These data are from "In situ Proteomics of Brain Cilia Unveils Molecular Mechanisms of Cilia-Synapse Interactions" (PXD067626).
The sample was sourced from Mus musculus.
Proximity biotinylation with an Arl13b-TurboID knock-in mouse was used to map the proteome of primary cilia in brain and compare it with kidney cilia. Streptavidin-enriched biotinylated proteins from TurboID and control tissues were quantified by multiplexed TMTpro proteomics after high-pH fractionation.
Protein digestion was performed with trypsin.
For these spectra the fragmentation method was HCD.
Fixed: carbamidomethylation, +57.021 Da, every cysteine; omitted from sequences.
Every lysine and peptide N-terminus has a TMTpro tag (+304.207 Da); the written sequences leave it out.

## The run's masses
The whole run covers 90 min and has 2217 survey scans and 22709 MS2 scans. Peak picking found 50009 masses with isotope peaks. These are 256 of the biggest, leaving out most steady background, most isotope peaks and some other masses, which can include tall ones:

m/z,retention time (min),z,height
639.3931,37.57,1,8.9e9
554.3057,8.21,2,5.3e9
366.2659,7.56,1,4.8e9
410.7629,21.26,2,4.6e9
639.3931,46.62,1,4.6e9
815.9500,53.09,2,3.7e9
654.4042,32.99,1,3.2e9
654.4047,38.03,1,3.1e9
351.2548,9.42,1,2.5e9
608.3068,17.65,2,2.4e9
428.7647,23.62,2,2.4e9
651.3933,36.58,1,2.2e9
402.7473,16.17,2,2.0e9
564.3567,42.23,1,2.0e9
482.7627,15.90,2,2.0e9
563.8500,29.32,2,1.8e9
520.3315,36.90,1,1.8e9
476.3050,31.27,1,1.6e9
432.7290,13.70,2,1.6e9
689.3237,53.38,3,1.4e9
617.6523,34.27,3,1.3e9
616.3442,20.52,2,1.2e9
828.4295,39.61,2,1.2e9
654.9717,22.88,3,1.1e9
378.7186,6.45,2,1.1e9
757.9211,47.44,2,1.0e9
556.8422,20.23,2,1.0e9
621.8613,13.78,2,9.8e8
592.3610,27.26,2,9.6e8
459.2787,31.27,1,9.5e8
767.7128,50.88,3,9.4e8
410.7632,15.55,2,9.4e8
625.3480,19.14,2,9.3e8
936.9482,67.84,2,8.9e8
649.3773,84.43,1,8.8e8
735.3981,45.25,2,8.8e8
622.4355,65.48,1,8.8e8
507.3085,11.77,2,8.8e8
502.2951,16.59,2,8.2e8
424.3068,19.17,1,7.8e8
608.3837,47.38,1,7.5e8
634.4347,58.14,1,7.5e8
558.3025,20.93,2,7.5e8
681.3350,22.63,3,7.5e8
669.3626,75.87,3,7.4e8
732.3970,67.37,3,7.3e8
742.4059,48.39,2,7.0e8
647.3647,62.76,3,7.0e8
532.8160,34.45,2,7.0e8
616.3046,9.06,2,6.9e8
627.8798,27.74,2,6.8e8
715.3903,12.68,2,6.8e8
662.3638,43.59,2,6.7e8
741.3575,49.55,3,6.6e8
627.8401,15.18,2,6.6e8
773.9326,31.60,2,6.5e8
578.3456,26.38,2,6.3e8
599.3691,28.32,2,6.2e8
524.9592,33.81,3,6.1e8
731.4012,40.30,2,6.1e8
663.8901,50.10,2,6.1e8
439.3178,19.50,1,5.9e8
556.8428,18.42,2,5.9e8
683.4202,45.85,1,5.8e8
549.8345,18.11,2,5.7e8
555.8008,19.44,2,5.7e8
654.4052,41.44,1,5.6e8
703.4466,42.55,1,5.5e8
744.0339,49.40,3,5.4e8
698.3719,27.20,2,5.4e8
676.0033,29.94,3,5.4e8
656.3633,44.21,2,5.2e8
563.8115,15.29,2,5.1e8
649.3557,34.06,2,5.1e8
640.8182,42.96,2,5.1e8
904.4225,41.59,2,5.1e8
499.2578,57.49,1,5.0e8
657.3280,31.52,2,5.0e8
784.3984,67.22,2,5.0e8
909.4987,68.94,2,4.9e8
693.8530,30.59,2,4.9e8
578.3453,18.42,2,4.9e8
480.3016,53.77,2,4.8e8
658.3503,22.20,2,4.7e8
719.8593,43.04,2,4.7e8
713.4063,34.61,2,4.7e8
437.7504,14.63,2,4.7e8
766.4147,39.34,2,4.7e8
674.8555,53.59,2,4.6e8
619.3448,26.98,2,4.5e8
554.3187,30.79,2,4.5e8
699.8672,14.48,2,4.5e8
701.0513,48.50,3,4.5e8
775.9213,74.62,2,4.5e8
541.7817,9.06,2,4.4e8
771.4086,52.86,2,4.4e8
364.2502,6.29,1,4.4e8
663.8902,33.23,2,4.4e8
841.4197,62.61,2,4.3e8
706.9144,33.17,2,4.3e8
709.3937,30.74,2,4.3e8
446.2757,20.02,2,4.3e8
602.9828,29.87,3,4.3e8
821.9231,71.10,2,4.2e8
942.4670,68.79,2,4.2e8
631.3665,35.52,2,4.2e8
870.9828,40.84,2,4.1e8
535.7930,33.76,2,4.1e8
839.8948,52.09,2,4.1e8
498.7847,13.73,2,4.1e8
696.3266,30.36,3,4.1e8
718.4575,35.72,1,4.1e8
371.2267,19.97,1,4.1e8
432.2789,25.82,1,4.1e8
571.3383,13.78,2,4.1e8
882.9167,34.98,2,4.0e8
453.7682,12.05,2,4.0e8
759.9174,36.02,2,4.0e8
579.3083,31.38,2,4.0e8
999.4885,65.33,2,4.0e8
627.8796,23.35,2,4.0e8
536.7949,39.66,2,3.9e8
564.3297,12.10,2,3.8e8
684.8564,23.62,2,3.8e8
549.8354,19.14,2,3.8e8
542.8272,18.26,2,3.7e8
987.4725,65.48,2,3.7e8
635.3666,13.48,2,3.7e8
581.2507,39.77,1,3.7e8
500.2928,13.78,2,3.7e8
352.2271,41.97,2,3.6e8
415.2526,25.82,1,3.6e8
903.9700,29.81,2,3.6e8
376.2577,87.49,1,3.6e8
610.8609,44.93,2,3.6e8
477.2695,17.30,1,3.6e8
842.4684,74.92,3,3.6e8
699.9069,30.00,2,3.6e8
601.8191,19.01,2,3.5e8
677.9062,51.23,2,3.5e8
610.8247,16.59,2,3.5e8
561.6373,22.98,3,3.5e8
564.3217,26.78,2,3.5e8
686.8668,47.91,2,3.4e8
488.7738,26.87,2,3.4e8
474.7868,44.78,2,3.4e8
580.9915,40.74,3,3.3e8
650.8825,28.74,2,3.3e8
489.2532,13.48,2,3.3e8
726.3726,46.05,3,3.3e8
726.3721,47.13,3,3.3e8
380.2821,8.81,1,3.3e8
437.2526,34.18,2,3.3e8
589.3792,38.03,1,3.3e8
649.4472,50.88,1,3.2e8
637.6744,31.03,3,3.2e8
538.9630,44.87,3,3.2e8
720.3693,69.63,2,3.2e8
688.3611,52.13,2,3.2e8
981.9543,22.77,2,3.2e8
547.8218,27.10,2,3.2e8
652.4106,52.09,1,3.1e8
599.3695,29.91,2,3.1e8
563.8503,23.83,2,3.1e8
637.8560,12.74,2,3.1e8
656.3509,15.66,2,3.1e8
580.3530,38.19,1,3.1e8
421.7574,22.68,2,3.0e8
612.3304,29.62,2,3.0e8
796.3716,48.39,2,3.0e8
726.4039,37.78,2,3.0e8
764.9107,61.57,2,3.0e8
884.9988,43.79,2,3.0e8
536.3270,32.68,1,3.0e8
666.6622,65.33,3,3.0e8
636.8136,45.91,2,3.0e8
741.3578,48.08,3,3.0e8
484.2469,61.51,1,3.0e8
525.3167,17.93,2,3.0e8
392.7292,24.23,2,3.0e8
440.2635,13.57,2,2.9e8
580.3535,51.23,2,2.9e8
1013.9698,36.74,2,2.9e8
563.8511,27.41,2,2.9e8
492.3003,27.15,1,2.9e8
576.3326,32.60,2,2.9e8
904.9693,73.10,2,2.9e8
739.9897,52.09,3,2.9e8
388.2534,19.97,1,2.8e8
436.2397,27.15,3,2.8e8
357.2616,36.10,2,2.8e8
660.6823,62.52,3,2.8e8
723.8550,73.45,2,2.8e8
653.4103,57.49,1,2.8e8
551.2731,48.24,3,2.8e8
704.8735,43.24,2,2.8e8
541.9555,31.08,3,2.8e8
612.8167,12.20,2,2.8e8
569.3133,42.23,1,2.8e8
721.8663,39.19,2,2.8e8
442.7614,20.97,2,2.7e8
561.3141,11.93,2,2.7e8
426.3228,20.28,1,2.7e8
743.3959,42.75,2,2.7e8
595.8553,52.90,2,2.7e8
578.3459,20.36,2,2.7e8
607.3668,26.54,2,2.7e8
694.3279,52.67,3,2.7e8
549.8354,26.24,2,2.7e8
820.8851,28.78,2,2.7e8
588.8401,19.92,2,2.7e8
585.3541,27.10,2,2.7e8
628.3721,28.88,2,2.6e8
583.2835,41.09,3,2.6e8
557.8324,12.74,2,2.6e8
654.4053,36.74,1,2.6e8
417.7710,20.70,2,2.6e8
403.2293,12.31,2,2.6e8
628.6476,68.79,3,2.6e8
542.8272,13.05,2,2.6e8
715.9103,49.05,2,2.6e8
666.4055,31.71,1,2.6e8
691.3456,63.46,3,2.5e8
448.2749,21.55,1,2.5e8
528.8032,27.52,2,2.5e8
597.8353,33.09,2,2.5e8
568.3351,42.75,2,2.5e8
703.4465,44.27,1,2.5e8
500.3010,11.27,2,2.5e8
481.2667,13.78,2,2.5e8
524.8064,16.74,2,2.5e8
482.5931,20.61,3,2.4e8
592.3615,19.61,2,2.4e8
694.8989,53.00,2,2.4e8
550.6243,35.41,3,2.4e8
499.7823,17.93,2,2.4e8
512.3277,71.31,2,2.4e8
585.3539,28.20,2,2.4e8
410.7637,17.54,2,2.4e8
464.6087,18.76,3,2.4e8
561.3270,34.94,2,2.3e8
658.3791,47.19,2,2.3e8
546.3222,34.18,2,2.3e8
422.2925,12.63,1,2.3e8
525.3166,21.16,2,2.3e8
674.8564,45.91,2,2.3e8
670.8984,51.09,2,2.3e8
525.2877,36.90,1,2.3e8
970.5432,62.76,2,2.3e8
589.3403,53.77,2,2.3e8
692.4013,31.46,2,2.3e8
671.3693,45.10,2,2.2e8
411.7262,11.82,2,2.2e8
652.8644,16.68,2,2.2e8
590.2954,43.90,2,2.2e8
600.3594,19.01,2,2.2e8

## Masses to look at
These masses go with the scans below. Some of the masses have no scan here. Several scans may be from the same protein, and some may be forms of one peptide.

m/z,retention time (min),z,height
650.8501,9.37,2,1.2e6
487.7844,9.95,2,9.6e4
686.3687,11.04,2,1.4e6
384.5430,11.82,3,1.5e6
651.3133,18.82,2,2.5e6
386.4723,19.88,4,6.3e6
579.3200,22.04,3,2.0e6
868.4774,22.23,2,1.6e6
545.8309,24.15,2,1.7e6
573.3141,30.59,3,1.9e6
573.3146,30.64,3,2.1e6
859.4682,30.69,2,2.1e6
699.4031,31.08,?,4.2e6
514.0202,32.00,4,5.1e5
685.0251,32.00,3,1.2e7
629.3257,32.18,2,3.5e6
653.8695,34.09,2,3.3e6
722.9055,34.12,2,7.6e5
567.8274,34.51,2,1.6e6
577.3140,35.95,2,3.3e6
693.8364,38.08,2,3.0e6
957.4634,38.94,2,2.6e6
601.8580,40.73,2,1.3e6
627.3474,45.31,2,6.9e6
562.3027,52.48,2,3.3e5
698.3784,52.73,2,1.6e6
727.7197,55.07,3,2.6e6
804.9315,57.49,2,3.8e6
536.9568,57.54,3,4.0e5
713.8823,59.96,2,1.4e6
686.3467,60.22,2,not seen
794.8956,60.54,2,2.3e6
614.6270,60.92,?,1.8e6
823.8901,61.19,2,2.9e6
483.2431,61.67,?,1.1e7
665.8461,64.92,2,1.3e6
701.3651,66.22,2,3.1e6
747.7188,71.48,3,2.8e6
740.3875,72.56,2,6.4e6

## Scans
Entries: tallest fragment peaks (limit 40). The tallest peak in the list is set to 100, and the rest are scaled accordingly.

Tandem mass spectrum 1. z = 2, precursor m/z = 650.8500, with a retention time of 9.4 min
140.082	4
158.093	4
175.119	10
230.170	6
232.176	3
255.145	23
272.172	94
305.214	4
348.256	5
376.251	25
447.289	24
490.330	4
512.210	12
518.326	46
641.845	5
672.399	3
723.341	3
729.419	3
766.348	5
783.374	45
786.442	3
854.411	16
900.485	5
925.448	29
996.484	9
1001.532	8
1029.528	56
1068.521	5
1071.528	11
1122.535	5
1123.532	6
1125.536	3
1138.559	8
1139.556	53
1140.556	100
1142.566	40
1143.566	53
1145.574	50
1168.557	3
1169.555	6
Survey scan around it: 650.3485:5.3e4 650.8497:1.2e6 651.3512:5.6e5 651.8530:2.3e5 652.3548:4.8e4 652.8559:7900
Proposed peptide: AAAPGGGGGEPR - near certain, 99%
Source protein: Mitogen-activated protein kinase 3 (Mapk3, Q63844)
Identified fragments: y1-NH3 158.093, y1 175.119, y2-NH3 255.145, y2 272.172, cleaved tag 305.214, a1 348.256, b1 376.251, b2 447.289, a3 490.330, b3 518.326, p-H2O²⁺ 641.845, b5 672.399, b6 729.419, y9-NH3 766.348, y9 783.374, b7 786.442, y10 854.411, b9 900.485, y11 925.448, a10 1001.532, b10 1029.528

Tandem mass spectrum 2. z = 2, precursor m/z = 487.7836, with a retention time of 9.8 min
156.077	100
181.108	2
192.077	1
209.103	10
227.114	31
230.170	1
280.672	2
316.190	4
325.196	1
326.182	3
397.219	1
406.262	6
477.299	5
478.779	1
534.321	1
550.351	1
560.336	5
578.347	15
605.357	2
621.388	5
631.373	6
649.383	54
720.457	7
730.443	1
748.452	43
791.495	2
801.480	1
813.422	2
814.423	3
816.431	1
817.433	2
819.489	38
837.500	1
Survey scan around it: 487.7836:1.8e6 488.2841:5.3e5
Proposed peptide: TATAVAH - near certain, 99%
Source protein: Small ribosomal subunit protein uS9 (Rps16, P14131)
Identified fragments: y1 156.077, y2-H2O 209.103, y2 227.114, y3 326.182, y4 397.219, b1 406.262, b2 477.299, p-H2O²⁺ 478.779, a3 550.351, b3-H2O 560.336, b3 578.347, a4 621.388, b4-H2O 631.373, b4 649.383, a5 720.457, b5-H2O 730.443, b5 748.452, a6 791.495, b6-H2O 801.480, b6 819.489

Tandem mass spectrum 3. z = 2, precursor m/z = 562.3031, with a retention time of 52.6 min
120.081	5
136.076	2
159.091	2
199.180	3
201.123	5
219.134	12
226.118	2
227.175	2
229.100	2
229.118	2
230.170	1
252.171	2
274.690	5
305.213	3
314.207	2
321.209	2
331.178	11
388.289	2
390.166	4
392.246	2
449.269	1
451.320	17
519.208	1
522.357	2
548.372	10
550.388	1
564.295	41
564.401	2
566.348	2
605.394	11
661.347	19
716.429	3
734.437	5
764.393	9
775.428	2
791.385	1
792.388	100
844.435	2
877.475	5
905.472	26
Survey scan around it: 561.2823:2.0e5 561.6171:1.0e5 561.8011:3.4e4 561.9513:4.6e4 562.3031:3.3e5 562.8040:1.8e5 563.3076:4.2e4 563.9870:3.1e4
Proposed peptide: SGDPMILS - near certain, 99%
Source protein: Golgi apparatus protein 1 (Glg1, Q61543)
Identified fragments: int(IL-CO) 199.180, y2-H2O 201.123, y2 219.134, int(IL) 227.175, int(PM) 229.100, cleaved tag 305.213, y3-H2O 314.207, b1 392.246, b2 449.269, b3 564.295, b4 661.347, a5 764.393, b5 792.388, a6 877.475, b6 905.472

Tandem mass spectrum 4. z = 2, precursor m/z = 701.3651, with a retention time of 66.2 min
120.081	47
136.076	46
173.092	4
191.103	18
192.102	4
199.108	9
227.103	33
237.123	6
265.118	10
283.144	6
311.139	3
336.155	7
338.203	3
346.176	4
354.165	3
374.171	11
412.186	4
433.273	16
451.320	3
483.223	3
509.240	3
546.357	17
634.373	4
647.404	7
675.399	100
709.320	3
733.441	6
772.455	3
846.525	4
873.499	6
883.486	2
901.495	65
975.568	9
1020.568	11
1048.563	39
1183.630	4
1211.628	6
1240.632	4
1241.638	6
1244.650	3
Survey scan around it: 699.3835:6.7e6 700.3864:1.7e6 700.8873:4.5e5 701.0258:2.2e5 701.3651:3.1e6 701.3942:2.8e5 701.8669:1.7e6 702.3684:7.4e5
Proposed peptide: QLEPEFYTA - near certain, 99%
Source protein: Ral GTPase-activating protein subunit beta (Ralgapb, Q8BQZ4)
Identified fragments: Imm-F 120.081, Imm-Y 136.076, y2-H2O 173.092, y2 191.103, int(EP-CO) 199.108, int(EP) 227.103, int(YT-CO) 237.123, int(YT) 265.118, int(FY-CO) 283.144, int(FY) 311.139, y3-H2O 336.155, y3 354.165, int(PEF) 374.171, int(FYT) 412.186, b1 433.273, y4-H2O 483.223, b2 546.357, a3 647.404, b3 675.399, y6-H2O 709.320, b4 772.455, a5 873.499, b5-H2O 883.486, b5 901.495, a6 1020.568, b6 1048.563, a7 1183.630, b7 1211.628

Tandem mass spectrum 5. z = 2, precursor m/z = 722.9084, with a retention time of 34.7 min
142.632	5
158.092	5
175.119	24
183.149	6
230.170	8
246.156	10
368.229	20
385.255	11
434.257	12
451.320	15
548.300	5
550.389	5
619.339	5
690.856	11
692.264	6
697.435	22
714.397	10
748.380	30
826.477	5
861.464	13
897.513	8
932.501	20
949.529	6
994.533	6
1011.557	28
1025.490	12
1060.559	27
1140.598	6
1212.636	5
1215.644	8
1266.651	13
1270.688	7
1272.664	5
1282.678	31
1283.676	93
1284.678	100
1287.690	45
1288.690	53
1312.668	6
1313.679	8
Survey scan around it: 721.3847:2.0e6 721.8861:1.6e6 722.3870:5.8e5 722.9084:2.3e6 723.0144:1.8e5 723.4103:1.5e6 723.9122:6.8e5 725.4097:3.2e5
Proposed peptide: ENAELAQPLR - near certain, 99%
Source protein: Afadin (Afdn, Q9QZQ1)
Identified fragments: y1-NH3 158.092, y1 175.119, y3-NH3 368.229, y3 385.255, b1 434.257, b2 548.300, b3 619.339, y6 697.435, p-NH3²⁺ 714.397, b4 748.380, y7 826.477, b5 861.464, y8 897.513, b6 932.501, y9-NH3 994.533, y9 1011.557, b7 1060.559, b9 1270.688

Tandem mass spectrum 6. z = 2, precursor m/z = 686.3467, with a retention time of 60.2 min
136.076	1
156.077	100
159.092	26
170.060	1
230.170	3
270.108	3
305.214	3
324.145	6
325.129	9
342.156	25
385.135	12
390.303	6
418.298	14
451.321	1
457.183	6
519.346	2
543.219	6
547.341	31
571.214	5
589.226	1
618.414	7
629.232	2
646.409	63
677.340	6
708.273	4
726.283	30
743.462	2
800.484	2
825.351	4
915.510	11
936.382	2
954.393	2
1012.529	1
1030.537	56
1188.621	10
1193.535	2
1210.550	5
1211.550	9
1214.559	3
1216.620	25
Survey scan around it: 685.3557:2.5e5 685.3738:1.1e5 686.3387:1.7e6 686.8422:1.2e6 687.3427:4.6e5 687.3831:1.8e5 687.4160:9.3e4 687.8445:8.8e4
Proposed peptide: IEVPGDDWH - near certain, 99%
Source protein: FHF complex subunit HOOK-interacting protein 1B (Fhip1b, Q3U2I3)
Identified fragments: y1 156.077, Imm-W 159.092, int(PGD) 270.108, cleaved tag 305.214, y2-H2O 324.145, y2 342.156, int(PGDD) 385.135, a1 390.303, b1 418.298, y3 457.183, a2 519.346, b2 547.341, int(PGDDW) 571.214, a3 618.414, y5 629.232, b3 646.409, p-H2O²⁺ 677.340, y6-H2O 708.273, y6 726.283, b4 743.462, b5 800.484, y7 825.351, b6 915.510, y8-H2O 936.382, y8 954.393, b7-H2O 1012.529, b7 1030.537, a8 1188.621, b8 1216.620

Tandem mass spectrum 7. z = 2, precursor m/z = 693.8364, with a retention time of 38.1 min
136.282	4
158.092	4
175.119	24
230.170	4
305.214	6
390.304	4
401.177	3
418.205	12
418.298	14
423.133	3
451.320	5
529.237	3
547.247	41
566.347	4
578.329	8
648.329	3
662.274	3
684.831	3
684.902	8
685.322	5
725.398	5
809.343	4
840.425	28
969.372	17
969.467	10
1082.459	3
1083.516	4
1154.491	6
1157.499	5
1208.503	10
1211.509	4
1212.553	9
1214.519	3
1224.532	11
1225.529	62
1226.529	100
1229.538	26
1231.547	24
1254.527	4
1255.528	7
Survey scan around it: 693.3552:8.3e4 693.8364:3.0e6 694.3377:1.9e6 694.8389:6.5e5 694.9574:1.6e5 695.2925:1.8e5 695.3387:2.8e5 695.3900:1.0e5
Proposed peptide: ICFDENER - near certain, 99%
Source protein: Guanylate cyclase soluble subunit alpha-2 (Gucy1a2, F8VQK3)
Identified fragments: y1-NH3 158.092, y1 175.119, cleaved tag 305.214, a1 390.304, y3-NH3 401.177, y3 418.205, b1 418.298, int(CFD) 423.133, y4-H2O 529.237, y4 547.247, b2 578.329, y5 662.274, p-H2O²⁺ 684.831, p-NH3²⁺ 685.322, b3 725.398, y6 809.343, b4 840.425, y7 969.372, b5 969.467, b6 1083.516, b7 1212.553

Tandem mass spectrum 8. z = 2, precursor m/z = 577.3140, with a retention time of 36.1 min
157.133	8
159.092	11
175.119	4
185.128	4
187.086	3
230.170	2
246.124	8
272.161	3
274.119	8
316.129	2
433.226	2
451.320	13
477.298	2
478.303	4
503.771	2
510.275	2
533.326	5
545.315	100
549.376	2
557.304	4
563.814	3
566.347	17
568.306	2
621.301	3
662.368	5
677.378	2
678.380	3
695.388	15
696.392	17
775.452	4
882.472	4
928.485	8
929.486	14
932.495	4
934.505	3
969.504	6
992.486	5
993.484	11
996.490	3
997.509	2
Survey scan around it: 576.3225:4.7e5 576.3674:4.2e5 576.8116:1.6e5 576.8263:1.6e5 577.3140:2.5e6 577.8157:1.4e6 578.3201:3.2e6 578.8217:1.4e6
Proposed peptide: LDELM[+15.9949]GR - very likely, 90%
Source protein: Guanylate cyclase soluble subunit alpha-2 (Gucy1a2, F8VQK3)
Identified fragments: y1 175.119, b2 533.326, p-CH4SO²⁺ 545.315, y5-CH4SO 557.304, p-H2O²⁺ 568.306, y5 621.301, b3 662.368, b4 775.452

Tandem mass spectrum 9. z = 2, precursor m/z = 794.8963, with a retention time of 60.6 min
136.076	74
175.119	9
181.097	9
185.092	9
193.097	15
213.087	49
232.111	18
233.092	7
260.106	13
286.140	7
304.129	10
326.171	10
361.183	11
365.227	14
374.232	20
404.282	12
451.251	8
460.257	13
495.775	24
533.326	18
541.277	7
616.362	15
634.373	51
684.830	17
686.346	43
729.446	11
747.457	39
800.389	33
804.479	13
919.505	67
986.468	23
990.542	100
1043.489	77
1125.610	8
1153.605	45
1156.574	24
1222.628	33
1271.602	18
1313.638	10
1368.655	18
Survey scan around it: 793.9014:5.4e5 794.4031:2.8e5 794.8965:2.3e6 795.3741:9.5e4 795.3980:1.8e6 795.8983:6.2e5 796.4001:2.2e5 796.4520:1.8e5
Proposed peptide: VETIGDAYCVAS - near certain, 99%
Source protein: Guanylate cyclase soluble subunit alpha-2 (Gucy1a2, F8VQK3)
Identified fragments: Imm-Y 136.076, int(CV-CO) 232.111, int(CV) 260.106, int(IGD) 286.140, b1 404.282, b2 533.326, b3-H2O 616.362, b3 634.373, b4-H2O 729.446, b4 747.457, b5 804.479, b6 919.505, b7 990.542, a8 1125.610, b8 1153.605, b9 1313.638

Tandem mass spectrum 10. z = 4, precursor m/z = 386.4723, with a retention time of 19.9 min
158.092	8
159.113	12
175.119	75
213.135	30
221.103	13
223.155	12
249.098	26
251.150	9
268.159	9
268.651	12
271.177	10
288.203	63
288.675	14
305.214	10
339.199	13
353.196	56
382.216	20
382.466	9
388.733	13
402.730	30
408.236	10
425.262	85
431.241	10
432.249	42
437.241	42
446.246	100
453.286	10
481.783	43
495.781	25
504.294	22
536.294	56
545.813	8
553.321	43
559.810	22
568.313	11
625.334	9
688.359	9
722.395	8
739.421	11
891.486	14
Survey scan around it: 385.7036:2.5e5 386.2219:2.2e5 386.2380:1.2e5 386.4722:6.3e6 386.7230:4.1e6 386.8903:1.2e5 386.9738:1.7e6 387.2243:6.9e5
Proposed peptide: RDEVSVQHIR - near certain, 99%
Source protein: Tetratricopeptide repeat protein 19, mitochondrial (Ttc19, Q8CC21)
Identified fragments: y1-NH3 158.092, y1 175.119, y3²⁺ 213.135, int(HI-CO) 223.155, int(HI) 251.150, y4-NH3²⁺ 268.651, y2-NH3 271.177, y2 288.203, b2²⁺ 288.675, cleaved tag 305.214, b3²⁺ 353.196, p-NH3⁴⁺ 382.216, p-NH3⁴⁺ M+1 382.466, b4²⁺ 402.730, y3-NH3 408.236, y3 425.262, b5-H2O²⁺ 437.241, b5²⁺ 446.246, b6²⁺ 495.781, y4-NH3 536.294, y4 553.321, b7²⁺ 559.810, b3-NH3 688.359, y6-NH3 722.395, y6 739.421, b5 891.486

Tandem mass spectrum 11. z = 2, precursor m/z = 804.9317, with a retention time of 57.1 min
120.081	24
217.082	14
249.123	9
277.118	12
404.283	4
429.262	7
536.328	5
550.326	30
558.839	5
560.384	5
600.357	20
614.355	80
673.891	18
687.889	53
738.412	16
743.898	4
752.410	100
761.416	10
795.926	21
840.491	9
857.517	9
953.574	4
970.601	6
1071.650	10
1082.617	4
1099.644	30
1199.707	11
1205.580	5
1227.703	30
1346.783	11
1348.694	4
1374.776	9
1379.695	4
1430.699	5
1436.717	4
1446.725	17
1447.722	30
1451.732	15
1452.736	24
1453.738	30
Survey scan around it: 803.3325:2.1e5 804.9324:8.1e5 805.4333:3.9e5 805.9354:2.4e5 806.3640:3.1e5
Proposed peptide: VRPAELEQFES - near certain, 99%
Source protein: Band 4.1-like protein 2 (Epb41l2, O70318)
Identified fragments: Imm-F 120.081, y2-H2O 217.082, int(FE-CO) 249.123, int(FE) 277.118, b1 404.283, b5²⁺ 429.262, b7²⁺ 550.326, b2 560.384, b8²⁺ 614.355, b9²⁺ 687.889, b10-NH3²⁺ 743.898, b10²⁺ 752.410, p-H2O²⁺ 795.926, b5-NH3 840.491, b5 857.517, b6-NH3 953.574, b6 970.601, a7 1071.650, b7-NH3 1082.617, b7 1099.644, a8 1199.707, y10 1205.580, b8 1227.703, a9 1346.783, b9 1374.776

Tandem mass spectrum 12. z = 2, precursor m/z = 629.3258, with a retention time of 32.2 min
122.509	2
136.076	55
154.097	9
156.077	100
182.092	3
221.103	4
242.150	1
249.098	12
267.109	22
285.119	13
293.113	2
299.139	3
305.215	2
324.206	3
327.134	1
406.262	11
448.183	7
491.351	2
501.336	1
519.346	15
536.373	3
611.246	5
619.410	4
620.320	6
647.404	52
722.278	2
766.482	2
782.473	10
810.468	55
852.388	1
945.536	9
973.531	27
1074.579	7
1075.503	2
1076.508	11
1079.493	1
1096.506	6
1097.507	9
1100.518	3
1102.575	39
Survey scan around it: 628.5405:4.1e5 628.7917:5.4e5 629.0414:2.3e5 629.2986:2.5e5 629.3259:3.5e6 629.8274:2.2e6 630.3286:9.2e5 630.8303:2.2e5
Proposed peptide: TLQYYEH - near certain, 99%
Source protein: Guanylate cyclase soluble subunit alpha-2 (Gucy1a2, F8VQK3)
Identified fragments: Imm-Y 136.076, y1 156.077, int(LQ) 242.150, y2-H2O 267.109, y2 285.119, int(YE) 293.113, int(YY-CO) 299.139, cleaved tag 305.215, int(YY) 327.134, b1 406.262, y3 448.183, a2 491.351, b2-H2O 501.336, b2 519.346, y4 611.246, a3 619.410, p-H2O²⁺ 620.320, b3 647.404, y5-NH3 722.278, a4 782.473, b4 810.468, y6 852.388, a5 945.536, b5 973.531, a6 1074.579, b6 1102.575

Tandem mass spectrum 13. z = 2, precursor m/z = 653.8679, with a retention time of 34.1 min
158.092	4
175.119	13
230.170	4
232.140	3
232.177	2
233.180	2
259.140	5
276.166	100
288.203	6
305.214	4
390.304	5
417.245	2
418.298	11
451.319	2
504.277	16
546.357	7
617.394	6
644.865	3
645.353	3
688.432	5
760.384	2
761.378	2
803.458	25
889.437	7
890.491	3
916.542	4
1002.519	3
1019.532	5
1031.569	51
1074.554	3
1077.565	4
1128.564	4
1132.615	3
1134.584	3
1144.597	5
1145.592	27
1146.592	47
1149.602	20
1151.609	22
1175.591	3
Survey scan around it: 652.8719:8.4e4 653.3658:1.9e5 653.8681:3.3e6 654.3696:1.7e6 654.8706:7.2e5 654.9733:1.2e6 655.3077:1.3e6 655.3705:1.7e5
Proposed peptide: IQAADIDTR - near certain, 99%
Source protein: Actin-related protein 2 (Actr2, P61161)
Identified fragments: y1-NH3 158.092, y1 175.119, y2-NH3 259.140, y2 276.166, cleaved tag 305.214, a1 390.304, b1 418.298, y4 504.277, b2 546.357, b3 617.394, p-H2O²⁺ 644.865, p-NH3²⁺ 645.353, b4 688.432, y7 761.378, b5 803.458, y8 889.437, b6 916.542, b7 1031.569, b8 1132.615

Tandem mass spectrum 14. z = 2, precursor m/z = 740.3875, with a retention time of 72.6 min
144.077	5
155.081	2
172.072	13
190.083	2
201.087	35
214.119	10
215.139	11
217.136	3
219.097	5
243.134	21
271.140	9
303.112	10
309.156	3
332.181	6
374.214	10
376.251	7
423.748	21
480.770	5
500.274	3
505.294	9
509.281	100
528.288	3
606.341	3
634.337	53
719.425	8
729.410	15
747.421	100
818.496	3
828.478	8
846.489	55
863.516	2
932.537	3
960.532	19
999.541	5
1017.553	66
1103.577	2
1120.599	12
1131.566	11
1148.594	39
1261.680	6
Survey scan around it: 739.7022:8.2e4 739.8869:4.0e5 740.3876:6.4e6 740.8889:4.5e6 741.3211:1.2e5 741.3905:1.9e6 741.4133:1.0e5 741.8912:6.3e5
Proposed peptide: AEEIVNGMIEA - near certain, 99%
Source protein: Alanine--tRNA ligase, cytoplasmic (Aars1, Q8BGQ7)
Identified fragments: int(NG-CO) 144.077, int(NG) 172.072, y2-H2O 201.087, int(VN) 214.119, int(EI-CO) 215.139, y2 219.097, int(EI) 243.134, int(VNG) 271.140, int(NGM) 303.112, y3 332.181, b1 376.251, b2 505.294, a3 606.341, b3 634.337, a4 719.425, b4-H2O 729.410, b4 747.421, a5 818.496, b5-H2O 828.478, b5 846.489, a6 932.537, b6 960.532, b7-H2O 999.541, b7 1017.553, a8 1120.599, b8-NH3 1131.566, b8 1148.594, b9 1261.680

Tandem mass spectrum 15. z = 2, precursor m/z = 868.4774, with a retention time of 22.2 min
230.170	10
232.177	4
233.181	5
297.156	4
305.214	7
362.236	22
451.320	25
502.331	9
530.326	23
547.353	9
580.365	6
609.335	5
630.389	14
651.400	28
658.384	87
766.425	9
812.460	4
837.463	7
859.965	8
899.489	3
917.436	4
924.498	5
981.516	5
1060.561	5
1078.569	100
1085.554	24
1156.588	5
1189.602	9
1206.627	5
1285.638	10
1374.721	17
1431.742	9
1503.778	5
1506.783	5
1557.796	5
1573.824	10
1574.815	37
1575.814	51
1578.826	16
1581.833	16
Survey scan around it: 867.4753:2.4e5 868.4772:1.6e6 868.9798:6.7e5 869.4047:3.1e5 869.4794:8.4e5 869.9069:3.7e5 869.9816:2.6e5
Proposed peptide: GPAQPGSADAEK - near certain, 99%
Source protein: Breakpoint cluster region protein (Bcr, Q6PAJ1)
Identified fragments: int(PAQ) 297.156, cleaved tag 305.214, b1 362.236, y1 451.320, a3 502.331, b3 530.326, y2 580.365, a4 630.389, y3 651.400, b4 658.384, y4 766.425, b6 812.460, y5 837.463, p-NH3²⁺ 859.965, b7 899.489, y6 924.498, y7 981.516, y8-H2O 1060.561, y8 1078.569, b9 1085.554, b10 1156.588, y9-NH3 1189.602, y9 1206.627, b11 1285.638, y11 1374.721

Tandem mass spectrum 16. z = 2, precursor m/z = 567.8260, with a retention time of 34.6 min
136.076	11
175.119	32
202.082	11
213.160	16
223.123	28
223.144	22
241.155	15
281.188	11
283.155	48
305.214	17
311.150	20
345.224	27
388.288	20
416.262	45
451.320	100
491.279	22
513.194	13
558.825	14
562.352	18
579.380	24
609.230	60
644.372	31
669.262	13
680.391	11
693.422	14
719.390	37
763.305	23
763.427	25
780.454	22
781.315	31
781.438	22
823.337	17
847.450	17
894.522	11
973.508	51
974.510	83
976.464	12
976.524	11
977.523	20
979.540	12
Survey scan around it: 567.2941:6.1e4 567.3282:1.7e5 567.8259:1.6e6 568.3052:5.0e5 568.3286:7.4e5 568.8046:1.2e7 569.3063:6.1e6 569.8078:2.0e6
Proposed peptide: ADLDQLR - long shot, 30%; other - likely, 70%
Source protein: Inositol 1,4,5-trisphosphate-gated calcium channel ITPR2 (Itpr2, Q9Z329), if the peptide is right
Identified fragments: y1 175.119, cleaved tag 305.214, y3 416.262, b2 491.279, p-H2O²⁺ 558.825, y5 644.372, b4 719.390, b5 847.450

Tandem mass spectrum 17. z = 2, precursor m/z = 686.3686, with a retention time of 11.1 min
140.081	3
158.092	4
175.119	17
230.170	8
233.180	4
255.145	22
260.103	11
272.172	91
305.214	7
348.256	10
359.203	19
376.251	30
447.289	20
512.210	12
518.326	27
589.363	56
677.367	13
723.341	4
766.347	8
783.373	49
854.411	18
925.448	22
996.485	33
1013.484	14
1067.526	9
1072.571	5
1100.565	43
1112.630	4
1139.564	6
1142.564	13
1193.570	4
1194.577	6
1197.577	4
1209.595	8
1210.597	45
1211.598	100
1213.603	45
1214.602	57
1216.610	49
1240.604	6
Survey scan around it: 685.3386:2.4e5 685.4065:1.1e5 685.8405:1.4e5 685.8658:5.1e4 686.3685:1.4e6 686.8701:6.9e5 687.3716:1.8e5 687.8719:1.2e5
Against scan 1, this peptide measures about 71.04 Da heavier. Shared peaks include that scan's b1, b2, b3, y1, y2, y9, y10 and y11. Shifted by that mass: that scan's b10 to 1100.565 (b11 here).
Proposed peptide: AAAAPGGGGGEPR - near certain, 99%
Source protein: Mitogen-activated protein kinase 3 (Mapk3, Q63844)
Identified fragments: y1-NH3 158.092, y1 175.119, y2-NH3 255.145, y2 272.172, cleaved tag 305.214, a1 348.256, b1 376.251, b2 447.289, b3 518.326, b4 589.363, p-H2O²⁺ 677.367, y9-NH3 766.347, y9 783.373, y10 854.411, y11 925.448, y12 996.485, a11 1072.571, b11 1100.565

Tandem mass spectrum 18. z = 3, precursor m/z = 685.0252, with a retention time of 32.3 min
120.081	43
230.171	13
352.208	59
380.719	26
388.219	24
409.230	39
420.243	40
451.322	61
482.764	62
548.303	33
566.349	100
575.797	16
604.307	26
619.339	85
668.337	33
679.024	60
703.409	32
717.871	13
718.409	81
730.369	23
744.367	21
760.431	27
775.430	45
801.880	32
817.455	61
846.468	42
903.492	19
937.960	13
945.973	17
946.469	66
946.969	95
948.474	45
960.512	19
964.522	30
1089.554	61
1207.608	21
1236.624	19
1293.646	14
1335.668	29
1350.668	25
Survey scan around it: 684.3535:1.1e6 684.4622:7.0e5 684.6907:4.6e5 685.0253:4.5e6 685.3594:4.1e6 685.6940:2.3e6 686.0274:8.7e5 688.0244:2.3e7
Proposed peptide: DQAVGAGGEFGGHDK - near certain, 99%
Source protein: Vesicular inhibitory amino acid transporter (Slc32a1, O35633)
Identified fragments: Imm-F 120.081, y3²⁺ 352.208, y4²⁺ 380.719, y5²⁺ 409.230, b1 420.243, y1 451.322, y6²⁺ 482.764, b2 548.303, y2 566.349, y8²⁺ 575.797, y9²⁺ 604.307, b3 619.339, y11²⁺ 668.337, p-H2O³⁺ 679.024, y3 703.409, y12²⁺ 717.871, b4 718.409, b13²⁺ 744.367, y4 760.431, b5 775.430, b14²⁺ 801.880, y5 817.455, b6 846.468, b7 903.492, b8 960.512, y6 964.522, b9 1089.554, y9 1207.608, b10 1236.624, b11 1293.646, y11 1335.668, b12 1350.668

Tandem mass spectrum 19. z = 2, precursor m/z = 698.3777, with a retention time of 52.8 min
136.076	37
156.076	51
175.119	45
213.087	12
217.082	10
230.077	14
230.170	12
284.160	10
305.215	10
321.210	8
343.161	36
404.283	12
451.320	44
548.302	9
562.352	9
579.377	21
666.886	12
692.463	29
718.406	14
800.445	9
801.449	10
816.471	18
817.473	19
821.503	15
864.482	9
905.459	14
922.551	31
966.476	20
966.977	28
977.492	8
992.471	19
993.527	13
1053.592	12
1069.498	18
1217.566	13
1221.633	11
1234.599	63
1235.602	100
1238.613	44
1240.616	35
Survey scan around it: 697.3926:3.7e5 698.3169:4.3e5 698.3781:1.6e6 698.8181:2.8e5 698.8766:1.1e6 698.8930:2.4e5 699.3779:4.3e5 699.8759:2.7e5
Proposed peptide: VMSIEEVER - likely, 65%; other - long shot, 35%
Source protein: Charged multivesicular body protein 6 (Chmp6, P0C0A3), if the peptide is right
Identified fragments: y1 175.119, cleaved tag 305.215, b1 404.283, b5 864.482, y8 992.471, b6 993.527, b8 1221.633

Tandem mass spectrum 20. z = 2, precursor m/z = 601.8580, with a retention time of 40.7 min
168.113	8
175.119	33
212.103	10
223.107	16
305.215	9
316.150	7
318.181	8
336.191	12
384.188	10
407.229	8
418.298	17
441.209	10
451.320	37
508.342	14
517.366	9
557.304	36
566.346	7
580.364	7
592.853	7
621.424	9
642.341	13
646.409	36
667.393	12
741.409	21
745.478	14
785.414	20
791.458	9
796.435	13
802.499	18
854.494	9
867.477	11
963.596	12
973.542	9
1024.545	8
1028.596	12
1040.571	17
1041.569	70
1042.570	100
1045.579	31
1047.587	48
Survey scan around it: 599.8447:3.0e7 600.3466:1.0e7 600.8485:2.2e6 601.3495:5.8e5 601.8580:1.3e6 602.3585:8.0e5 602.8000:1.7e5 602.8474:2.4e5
Proposed peptide: LVEVGPER - very likely, 90%
Source protein: G-protein coupled receptor-associated sorting protein 1 (Gprasp1, Q5U4C1)
Identified fragments: y1 175.119, cleaved tag 305.215, y3-NH3 384.188, b1 418.298, y4-NH3 441.209, b2 517.366, y5 557.304, p-H2O²⁺ 592.853, b3 646.409, b4 745.478, y7 785.414, b5 802.499, b7 1028.596

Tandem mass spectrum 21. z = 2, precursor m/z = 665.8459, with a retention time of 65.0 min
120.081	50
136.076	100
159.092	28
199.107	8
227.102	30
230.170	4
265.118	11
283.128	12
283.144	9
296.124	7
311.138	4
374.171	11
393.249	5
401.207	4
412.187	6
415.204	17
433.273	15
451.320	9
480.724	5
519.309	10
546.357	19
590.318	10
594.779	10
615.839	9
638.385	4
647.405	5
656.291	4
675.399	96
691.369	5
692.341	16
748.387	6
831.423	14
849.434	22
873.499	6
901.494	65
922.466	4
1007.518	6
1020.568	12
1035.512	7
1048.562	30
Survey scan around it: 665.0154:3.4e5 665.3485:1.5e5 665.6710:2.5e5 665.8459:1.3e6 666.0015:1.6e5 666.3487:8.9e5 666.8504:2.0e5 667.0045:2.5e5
Compared with scan 4, the neutral mass is about 71.04 Da lighter. The peaks in common include that scan's b1, b2, b3, b5 and b6. Shifted by that mass: that scan's y3 to 283.128 (y2 here).
Proposed peptide: QLEPEFYT - very likely, 95%
Source protein: Ral GTPase-activating protein subunit beta (Ralgapb, Q8BQZ4)
Identified fragments: Imm-F 120.081, Imm-Y 136.076, int(EP-CO) 199.107, int(EP) 227.102, y2-H2O 265.118, y2 283.128, int(FY-CO) 283.144, int(FY) 311.138, int(PEF) 374.171, y3-H2O 412.187, b1 433.273, b2 546.357, a3 647.405, y5 656.291, b3 675.399, a5 873.499, b5 901.494, a6 1020.568, b6 1048.562

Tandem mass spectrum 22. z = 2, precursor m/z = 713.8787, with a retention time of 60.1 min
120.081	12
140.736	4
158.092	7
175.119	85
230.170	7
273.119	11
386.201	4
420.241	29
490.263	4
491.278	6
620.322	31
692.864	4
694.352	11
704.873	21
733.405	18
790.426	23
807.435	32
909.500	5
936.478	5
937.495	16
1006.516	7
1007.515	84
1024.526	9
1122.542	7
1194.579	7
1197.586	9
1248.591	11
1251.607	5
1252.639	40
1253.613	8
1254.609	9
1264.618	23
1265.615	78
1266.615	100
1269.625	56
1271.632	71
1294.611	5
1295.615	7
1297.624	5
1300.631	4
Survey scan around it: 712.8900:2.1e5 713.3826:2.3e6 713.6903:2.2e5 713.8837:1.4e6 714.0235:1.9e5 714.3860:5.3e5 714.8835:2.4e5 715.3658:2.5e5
Proposed peptide: DAEIGFSLDR - near certain, 99%
Source protein: Protein GPR107 (Gpr107, Q8BUV8)
Identified fragments: Imm-F 120.081, y1-NH3 158.092, y1 175.119, y2-NH3 273.119, y3-NH3 386.201, b1 420.241, y4 490.263, b2 491.278, b3 620.322, y6 694.352, p-H2O²⁺ 704.873, b4 733.405, b5 790.426, y7 807.435, a6 909.500, y8 936.478, b6 937.495, b7-H2O 1006.516, y9 1007.515, b7 1024.526, b9 1252.639

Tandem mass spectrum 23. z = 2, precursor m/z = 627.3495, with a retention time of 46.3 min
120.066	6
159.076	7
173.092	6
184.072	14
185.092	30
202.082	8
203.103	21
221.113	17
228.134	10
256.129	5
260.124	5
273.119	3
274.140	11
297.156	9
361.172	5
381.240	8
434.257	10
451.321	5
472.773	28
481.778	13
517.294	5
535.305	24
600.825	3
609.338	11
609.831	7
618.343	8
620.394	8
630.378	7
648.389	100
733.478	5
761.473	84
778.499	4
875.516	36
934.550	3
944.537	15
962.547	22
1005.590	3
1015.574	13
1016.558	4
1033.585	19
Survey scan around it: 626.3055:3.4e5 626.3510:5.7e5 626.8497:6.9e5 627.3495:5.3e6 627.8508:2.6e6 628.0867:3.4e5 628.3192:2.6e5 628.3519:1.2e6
Proposed peptide: ETLLNSATT - near certain, 99%
Source protein: T-complex protein 1 subunit delta (Cct4, P80315)
Identified fragments: y1 120.066, int(SA) 159.076, int(AT) 173.092, int(NS-H2O) 184.072, int(NS) 202.082, y2-H2O 203.103, y2 221.113, int(LN) 228.134, int(SAT) 260.124, int(NSA) 273.119, y3-H2O 274.140, y4-H2O 361.172, b1 434.257, b2-H2O 517.294, b2 535.305, p-H2O²⁺ 618.343, a3 620.394, b3-H2O 630.378, b3 648.389, a4 733.478, b4 761.473, b5 875.516, a6 934.550, b6-H2O 944.537, b6 962.547, a7 1005.590, b7-H2O 1015.574, b7-NH3 1016.558, b7 1033.585

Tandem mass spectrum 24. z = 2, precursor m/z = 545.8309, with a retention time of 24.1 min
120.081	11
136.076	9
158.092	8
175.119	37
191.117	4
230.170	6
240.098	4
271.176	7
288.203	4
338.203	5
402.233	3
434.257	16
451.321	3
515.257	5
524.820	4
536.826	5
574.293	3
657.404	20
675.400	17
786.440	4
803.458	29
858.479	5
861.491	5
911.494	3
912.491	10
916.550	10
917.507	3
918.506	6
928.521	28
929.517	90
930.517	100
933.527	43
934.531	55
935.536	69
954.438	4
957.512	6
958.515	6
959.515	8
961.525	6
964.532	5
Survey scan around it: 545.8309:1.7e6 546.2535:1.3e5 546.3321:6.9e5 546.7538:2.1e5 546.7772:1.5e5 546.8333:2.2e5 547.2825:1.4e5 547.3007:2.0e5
Proposed peptide: EIGAQLR - toss-up, 45%; PVSSQLR - long shot, 5%; other - toss-up, 50%
Source protein: Bcl-2-binding component 3 (Bbc3, Q99ML1), if the peptide is right
Identified fragments (top candidate): y1-NH3 158.092, y1 175.119, y2-NH3 271.176, y2 288.203, b1 434.257, p-H2O²⁺ 536.826, y6 657.404, b4 675.400, b5 803.458, b6 916.550

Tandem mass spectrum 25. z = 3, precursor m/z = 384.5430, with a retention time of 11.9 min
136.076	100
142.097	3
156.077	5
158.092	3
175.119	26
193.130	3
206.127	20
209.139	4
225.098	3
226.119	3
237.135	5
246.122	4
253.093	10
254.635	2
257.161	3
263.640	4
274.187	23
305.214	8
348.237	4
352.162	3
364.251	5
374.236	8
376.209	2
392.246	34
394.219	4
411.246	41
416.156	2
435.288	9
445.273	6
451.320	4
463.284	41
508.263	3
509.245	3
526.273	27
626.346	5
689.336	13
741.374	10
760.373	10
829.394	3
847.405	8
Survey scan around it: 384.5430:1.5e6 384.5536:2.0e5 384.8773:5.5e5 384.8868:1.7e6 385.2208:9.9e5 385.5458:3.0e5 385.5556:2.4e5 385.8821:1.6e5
Proposed peptide: SAYDHVR - near certain, 99%
Source protein: Mitogen-activated protein kinase 3 (Mapk3, Q63844)
Identified fragments: Imm-Y 136.076, y1-NH3 158.092, y1 175.119, y3²⁺ 206.127, int(HV-CO) 209.139, int(DH-CO) 225.098, int(HV) 237.135, int(DH) 253.093, y4-H2O²⁺ 254.635, y2-NH3 257.161, y4²⁺ 263.640, y2 274.187, cleaved tag 305.214, int(DHV) 352.162, a1 364.251, b1 392.246, y3-NH3 394.219, y3 411.246, int(YDH) 416.156, a2 435.288, b2-H2O 445.273, b2 463.284, y4-H2O 508.263, y4-NH3 509.245, y4 526.273, b3 626.346, y5 689.336, b4 741.374, y6 760.373

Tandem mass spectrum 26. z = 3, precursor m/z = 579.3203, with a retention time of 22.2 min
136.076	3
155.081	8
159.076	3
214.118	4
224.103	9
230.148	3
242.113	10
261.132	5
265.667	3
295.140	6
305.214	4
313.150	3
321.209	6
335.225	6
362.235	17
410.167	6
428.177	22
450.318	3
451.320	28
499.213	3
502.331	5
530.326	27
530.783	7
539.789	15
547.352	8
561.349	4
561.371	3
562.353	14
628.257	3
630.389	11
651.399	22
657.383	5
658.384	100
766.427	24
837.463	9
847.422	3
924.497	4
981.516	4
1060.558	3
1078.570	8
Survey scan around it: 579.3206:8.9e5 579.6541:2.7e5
Same neutral mass as scan 15, at another charge and at about the same time. Recurring here: that scan's b4, y1, y3, y4, y5, y6, y7 and y8.
Proposed peptide: GPAQPGSADAEK - near certain, 99%
Source protein: Breakpoint cluster region protein (Bcr, Q6PAJ1)
Identified fragments: int(PG) 155.081, int(SA) 159.076, int(PGS-H2O) 224.103, int(PGS) 242.113, cleaved tag 305.214, int(PGSA) 313.150, b1 362.235, int(PGSAD) 428.177, y1 451.320, int(PGSADA) 499.213, a3 502.331, b3 530.326, y8-H2O²⁺ 530.783, y8²⁺ 539.789, y2-H2O 562.353, a4 630.389, y3 651.399, b4 658.384, y4 766.427, y5 837.463, y6 924.497, y7 981.516, y8-H2O 1060.558, y8 1078.570

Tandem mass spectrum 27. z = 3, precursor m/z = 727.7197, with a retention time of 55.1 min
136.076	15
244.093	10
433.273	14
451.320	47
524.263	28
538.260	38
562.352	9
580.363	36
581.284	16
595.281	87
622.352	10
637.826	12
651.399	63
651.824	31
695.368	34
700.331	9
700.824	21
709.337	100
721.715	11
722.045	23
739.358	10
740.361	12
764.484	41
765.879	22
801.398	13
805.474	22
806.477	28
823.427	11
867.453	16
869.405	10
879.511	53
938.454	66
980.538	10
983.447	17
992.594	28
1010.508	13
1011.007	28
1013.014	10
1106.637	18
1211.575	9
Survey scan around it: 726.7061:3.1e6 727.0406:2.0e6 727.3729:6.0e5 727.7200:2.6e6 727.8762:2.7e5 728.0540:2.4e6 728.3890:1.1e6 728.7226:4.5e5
Proposed peptide: QFDQDHNLDLAEK - near certain, 99%
Source protein: Rho GTPase-activating protein 35 (Arhgap35, Q91YM2)
Identified fragments: int(DQ) 244.093, b1 433.273, y1 451.320, b6²⁺ 538.260, y2-H2O 562.352, y2 580.363, b7²⁺ 595.281, y8²⁺ 622.352, y3 651.399, b8²⁺ 651.824, b3 695.368, b9-H2O²⁺ 700.331, b9-NH3²⁺ 700.824, b9²⁺ 709.337, p-H2O³⁺ 721.715, p-NH3³⁺ 722.045, y4 764.484, b10²⁺ 765.879, b11²⁺ 801.398, b4 823.427, y5 879.511, b5 938.454, y6 992.594, y7 1106.637

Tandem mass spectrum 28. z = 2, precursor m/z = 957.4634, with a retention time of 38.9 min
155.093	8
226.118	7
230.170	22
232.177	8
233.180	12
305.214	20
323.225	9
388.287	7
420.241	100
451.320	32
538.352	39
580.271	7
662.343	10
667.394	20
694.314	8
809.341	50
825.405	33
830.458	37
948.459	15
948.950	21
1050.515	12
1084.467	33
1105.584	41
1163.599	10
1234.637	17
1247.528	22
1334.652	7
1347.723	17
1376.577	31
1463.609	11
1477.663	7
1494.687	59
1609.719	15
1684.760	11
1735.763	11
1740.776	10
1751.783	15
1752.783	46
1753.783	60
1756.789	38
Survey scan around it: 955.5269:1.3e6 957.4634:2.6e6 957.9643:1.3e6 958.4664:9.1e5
Proposed peptide: N[+0.9840]CNDFQYESK - near certain, 99%
Source protein: 14-3-3 protein eta (Ywhah, P68510)
Identified fragments: cleaved tag 305.214, b1 420.241, y1 451.320, y2 538.352, b2 580.271, y3 667.394, b3 694.314, b4 809.341, y4 830.458, p-H2O²⁺ 948.459, p-NH3²⁺ 948.950, b6 1084.467, y6 1105.584, b7 1247.528, y8 1334.652, b8 1376.577, b9 1463.609, y9-NH3 1477.663, y9 1494.687

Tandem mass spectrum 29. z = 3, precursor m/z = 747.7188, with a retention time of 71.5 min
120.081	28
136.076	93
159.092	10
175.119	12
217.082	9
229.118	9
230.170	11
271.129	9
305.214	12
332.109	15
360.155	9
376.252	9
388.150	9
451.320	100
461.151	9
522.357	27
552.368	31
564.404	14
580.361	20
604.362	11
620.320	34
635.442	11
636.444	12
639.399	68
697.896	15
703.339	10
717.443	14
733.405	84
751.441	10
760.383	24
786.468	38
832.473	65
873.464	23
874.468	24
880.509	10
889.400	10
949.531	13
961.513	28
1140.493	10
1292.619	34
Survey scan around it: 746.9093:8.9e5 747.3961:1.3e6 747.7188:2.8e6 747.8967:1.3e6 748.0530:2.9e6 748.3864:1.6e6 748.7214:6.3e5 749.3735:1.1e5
Proposed peptide: DEALVESEDYFSTK - near certain, 99%
Source protein: Trafficking protein particle complex subunit 10 (Trappc10, Q3TLI0)
Identified fragments: Imm-F 120.081, Imm-Y 136.076, int(ES) 217.082, int(VE) 229.118, cleaved tag 305.214, int(SED) 332.109, y1 451.320, int(ESED) 461.151, y2 552.368, b3 620.320, y3 639.399, b4 733.405, y4 786.468, b5 832.473, y5 949.531, b6 961.513, b9 1292.619

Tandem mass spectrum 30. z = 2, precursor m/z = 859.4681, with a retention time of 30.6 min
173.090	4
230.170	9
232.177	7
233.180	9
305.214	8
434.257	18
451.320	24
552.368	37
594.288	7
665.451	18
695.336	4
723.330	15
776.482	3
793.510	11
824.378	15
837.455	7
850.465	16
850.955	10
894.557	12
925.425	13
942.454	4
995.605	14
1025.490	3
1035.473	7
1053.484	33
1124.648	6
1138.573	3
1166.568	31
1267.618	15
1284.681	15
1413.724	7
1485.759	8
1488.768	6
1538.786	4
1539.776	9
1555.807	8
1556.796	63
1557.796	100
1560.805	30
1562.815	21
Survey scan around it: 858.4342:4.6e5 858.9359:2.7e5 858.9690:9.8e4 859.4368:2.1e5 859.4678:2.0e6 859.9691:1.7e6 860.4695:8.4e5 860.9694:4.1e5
Proposed peptide: ECETTQITK - near certain, 99%
Source protein: Guanylate cyclase soluble subunit alpha-2 (Gucy1a2, F8VQK3)
Identified fragments: cleaved tag 305.214, b1 434.257, y1 451.320, y2 552.368, b2 594.288, y3 665.451, a3 695.336, b3 723.330, y4-NH3 776.482, y4 793.510, b4 824.378, p-H2O²⁺ 850.465, p-NH3²⁺ 850.955, y5 894.557, b5 925.425, y6 995.605, a6 1025.490, b6-H2O 1035.473, b6 1053.484, y7 1124.648, a7 1138.573, b7 1166.568, b8 1267.618, y8 1284.681

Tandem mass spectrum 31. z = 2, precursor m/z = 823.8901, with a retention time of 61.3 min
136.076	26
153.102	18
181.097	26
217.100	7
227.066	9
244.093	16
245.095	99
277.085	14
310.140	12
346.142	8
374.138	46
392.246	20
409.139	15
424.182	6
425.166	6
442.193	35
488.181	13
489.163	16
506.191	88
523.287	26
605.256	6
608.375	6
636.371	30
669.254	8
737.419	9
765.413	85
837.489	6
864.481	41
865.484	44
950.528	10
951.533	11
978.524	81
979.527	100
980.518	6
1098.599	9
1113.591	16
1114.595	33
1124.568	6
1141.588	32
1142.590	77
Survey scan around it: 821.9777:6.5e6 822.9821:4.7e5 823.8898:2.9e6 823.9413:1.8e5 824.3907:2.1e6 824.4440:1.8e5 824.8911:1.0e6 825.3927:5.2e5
Proposed peptide: SMLEVNYPM[+15.9949]EN - near certain, 99%
Source protein: Actin-related protein 2 (Actr2, P61161)
Identified fragments: Imm-Y 136.076, int(PM[+15.9949]-CO) 217.100, y2-H2O 244.093, int(PM[+15.9949]) 245.095, int(M[+15.9949]E) 277.085, int(PM[+15.9949]E) 374.138, b1 392.246, y3 409.139, y4-CH4SO 442.193, y4-H2O 488.181, y4-NH3 489.163, y4 506.191, b2 523.287, y5-CH4SO 605.256, a3 608.375, b3 636.371, y5 669.254, a4 737.419, b4 765.413, b5 864.481, b5 M+1 865.484, a6 950.528, a6 M+1 951.533, b6 978.524, b6 M+1 979.527, a7 1113.591, b7-NH3 1124.568, b7 1141.588

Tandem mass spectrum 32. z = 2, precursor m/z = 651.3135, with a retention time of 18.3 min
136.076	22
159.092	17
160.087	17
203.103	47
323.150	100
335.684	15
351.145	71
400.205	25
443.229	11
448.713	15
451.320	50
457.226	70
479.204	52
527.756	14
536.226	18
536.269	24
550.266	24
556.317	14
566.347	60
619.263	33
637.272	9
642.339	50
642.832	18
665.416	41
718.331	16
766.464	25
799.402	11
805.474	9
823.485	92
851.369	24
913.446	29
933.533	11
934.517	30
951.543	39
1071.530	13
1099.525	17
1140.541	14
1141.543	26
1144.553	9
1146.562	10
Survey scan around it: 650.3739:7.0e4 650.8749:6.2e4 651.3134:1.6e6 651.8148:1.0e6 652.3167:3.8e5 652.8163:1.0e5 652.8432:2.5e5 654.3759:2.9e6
Proposed peptide: NHNENWPS - very likely, 90%
Source protein: Rho GTPase-activating protein 35 (Arhgap35, Q91YM2)
Identified fragments: Imm-W 159.092, y2 203.103, b4²⁺ 400.205, b5-NH3²⁺ 448.713, b5²⁺ 457.226, b6²⁺ 550.266, b2 556.317, b4 799.402, b5 913.446, a6 1071.530, b6 1099.525

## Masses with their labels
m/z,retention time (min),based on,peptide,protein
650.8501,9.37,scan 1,AAAPGGGGGEPR,Mapk3
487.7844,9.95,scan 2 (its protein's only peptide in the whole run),TATAVAH,Rps16 (rests on one peptide)
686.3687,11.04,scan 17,AAAAPGGGGGEPR,Mapk3
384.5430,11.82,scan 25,SAYDHVR,Mapk3
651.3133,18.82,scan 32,NHNENWPS,Arhgap35
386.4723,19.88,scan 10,RDEVSVQHIR,Ttc19
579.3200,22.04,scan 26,GPAQPGSADAEK,Bcr
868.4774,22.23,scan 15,GPAQPGSADAEK,Bcr
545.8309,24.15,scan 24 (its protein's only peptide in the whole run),EIGAQLR (only a guess),"Bbc3, if the peptide is right (rests on one peptide)"
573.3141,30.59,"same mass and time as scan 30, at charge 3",ECETTQITK,Gucy1a2
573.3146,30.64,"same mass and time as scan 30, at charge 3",ECETTQITK,Gucy1a2
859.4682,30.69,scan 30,ECETTQITK,Gucy1a2
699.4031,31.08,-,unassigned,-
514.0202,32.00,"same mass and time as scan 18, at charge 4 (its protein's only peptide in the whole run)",DQAVGAGGEFGGHDK,Slc32a1 (rests on one peptide)
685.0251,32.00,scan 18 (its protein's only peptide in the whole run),DQAVGAGGEFGGHDK,Slc32a1 (rests on one peptide)
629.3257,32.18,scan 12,TLQYYEH,Gucy1a2
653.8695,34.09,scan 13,IQAADIDTR,Actr2
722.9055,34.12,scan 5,ENAELAQPLR,Afdn
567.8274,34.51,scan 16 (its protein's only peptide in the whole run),ADLDQLR (only a guess),"Itpr2, if the peptide is right (rests on one peptide)"
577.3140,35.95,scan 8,LDELM[+15.9949]GR,Gucy1a2
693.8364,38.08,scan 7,ICFDENER,Gucy1a2
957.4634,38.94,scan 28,N[+0.9840]CNDFQYESK,Ywhah
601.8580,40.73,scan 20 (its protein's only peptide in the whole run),LVEVGPER,Gprasp1 (rests on one peptide)
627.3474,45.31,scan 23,ETLLNSATT,Cct4
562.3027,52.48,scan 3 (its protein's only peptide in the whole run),SGDPMILS,Glg1 (rests on one peptide)
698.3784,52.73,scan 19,VMSIEEVER (uncertain),"Chmp6, if the peptide is right"
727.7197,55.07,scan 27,QFDQDHNLDLAEK,Arhgap35
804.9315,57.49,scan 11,VRPAELEQFES,Epb41l2
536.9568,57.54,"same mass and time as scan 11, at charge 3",VRPAELEQFES,Epb41l2
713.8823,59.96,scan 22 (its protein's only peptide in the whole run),DAEIGFSLDR,Gpr107 (rests on one peptide)
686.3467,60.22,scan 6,IEVPGDDWH,Fhip1b
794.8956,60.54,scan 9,VETIGDAYCVAS,Gucy1a2
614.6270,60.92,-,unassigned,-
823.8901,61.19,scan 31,SMLEVNYPM[+15.9949]EN,Actr2
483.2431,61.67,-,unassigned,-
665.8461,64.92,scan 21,QLEPEFYT,Ralgapb
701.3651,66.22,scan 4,QLEPEFYTA,Ralgapb
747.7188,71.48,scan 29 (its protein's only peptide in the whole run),DEALVESEDYFSTK,Trappc10 (rests on one peptide)
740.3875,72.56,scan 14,AEEIVNGMIEA,Aars1

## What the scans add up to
- Scans 1, 17 and 25: 3 peptides of Mitogen-activated protein kinase 3 (Mapk3, Q63844). These scans cover residues 4-16 and 59-65 of its 380 residues.
- Scans 4 and 21: 2 peptides of Ral GTPase-activating protein subunit beta (Ralgapb, Q8BQZ4). These scans cover residues 1464-1472 of its 1484 residues.
- Scans 7, 8, 9, 12 and 30: 5 peptides of Guanylate cyclase soluble subunit alpha-2 (Gucy1a2, F8VQK3). These scans cover residues 110-116, 178-185, 293-301, 428-434 and 563-574 of its 730 residues.
- Scans 13 and 31: 2 peptides of Actin-related protein 2 (Actr2, P61161). These scans cover residues 66-76 and 286-294 of its 394 residues.
- Scans 27 and 32: 2 peptides of Rho GTPase-activating protein 35 (Arhgap35, Q91YM2). These scans cover residues 287-294 and 1298-1310 of its 1499 residues.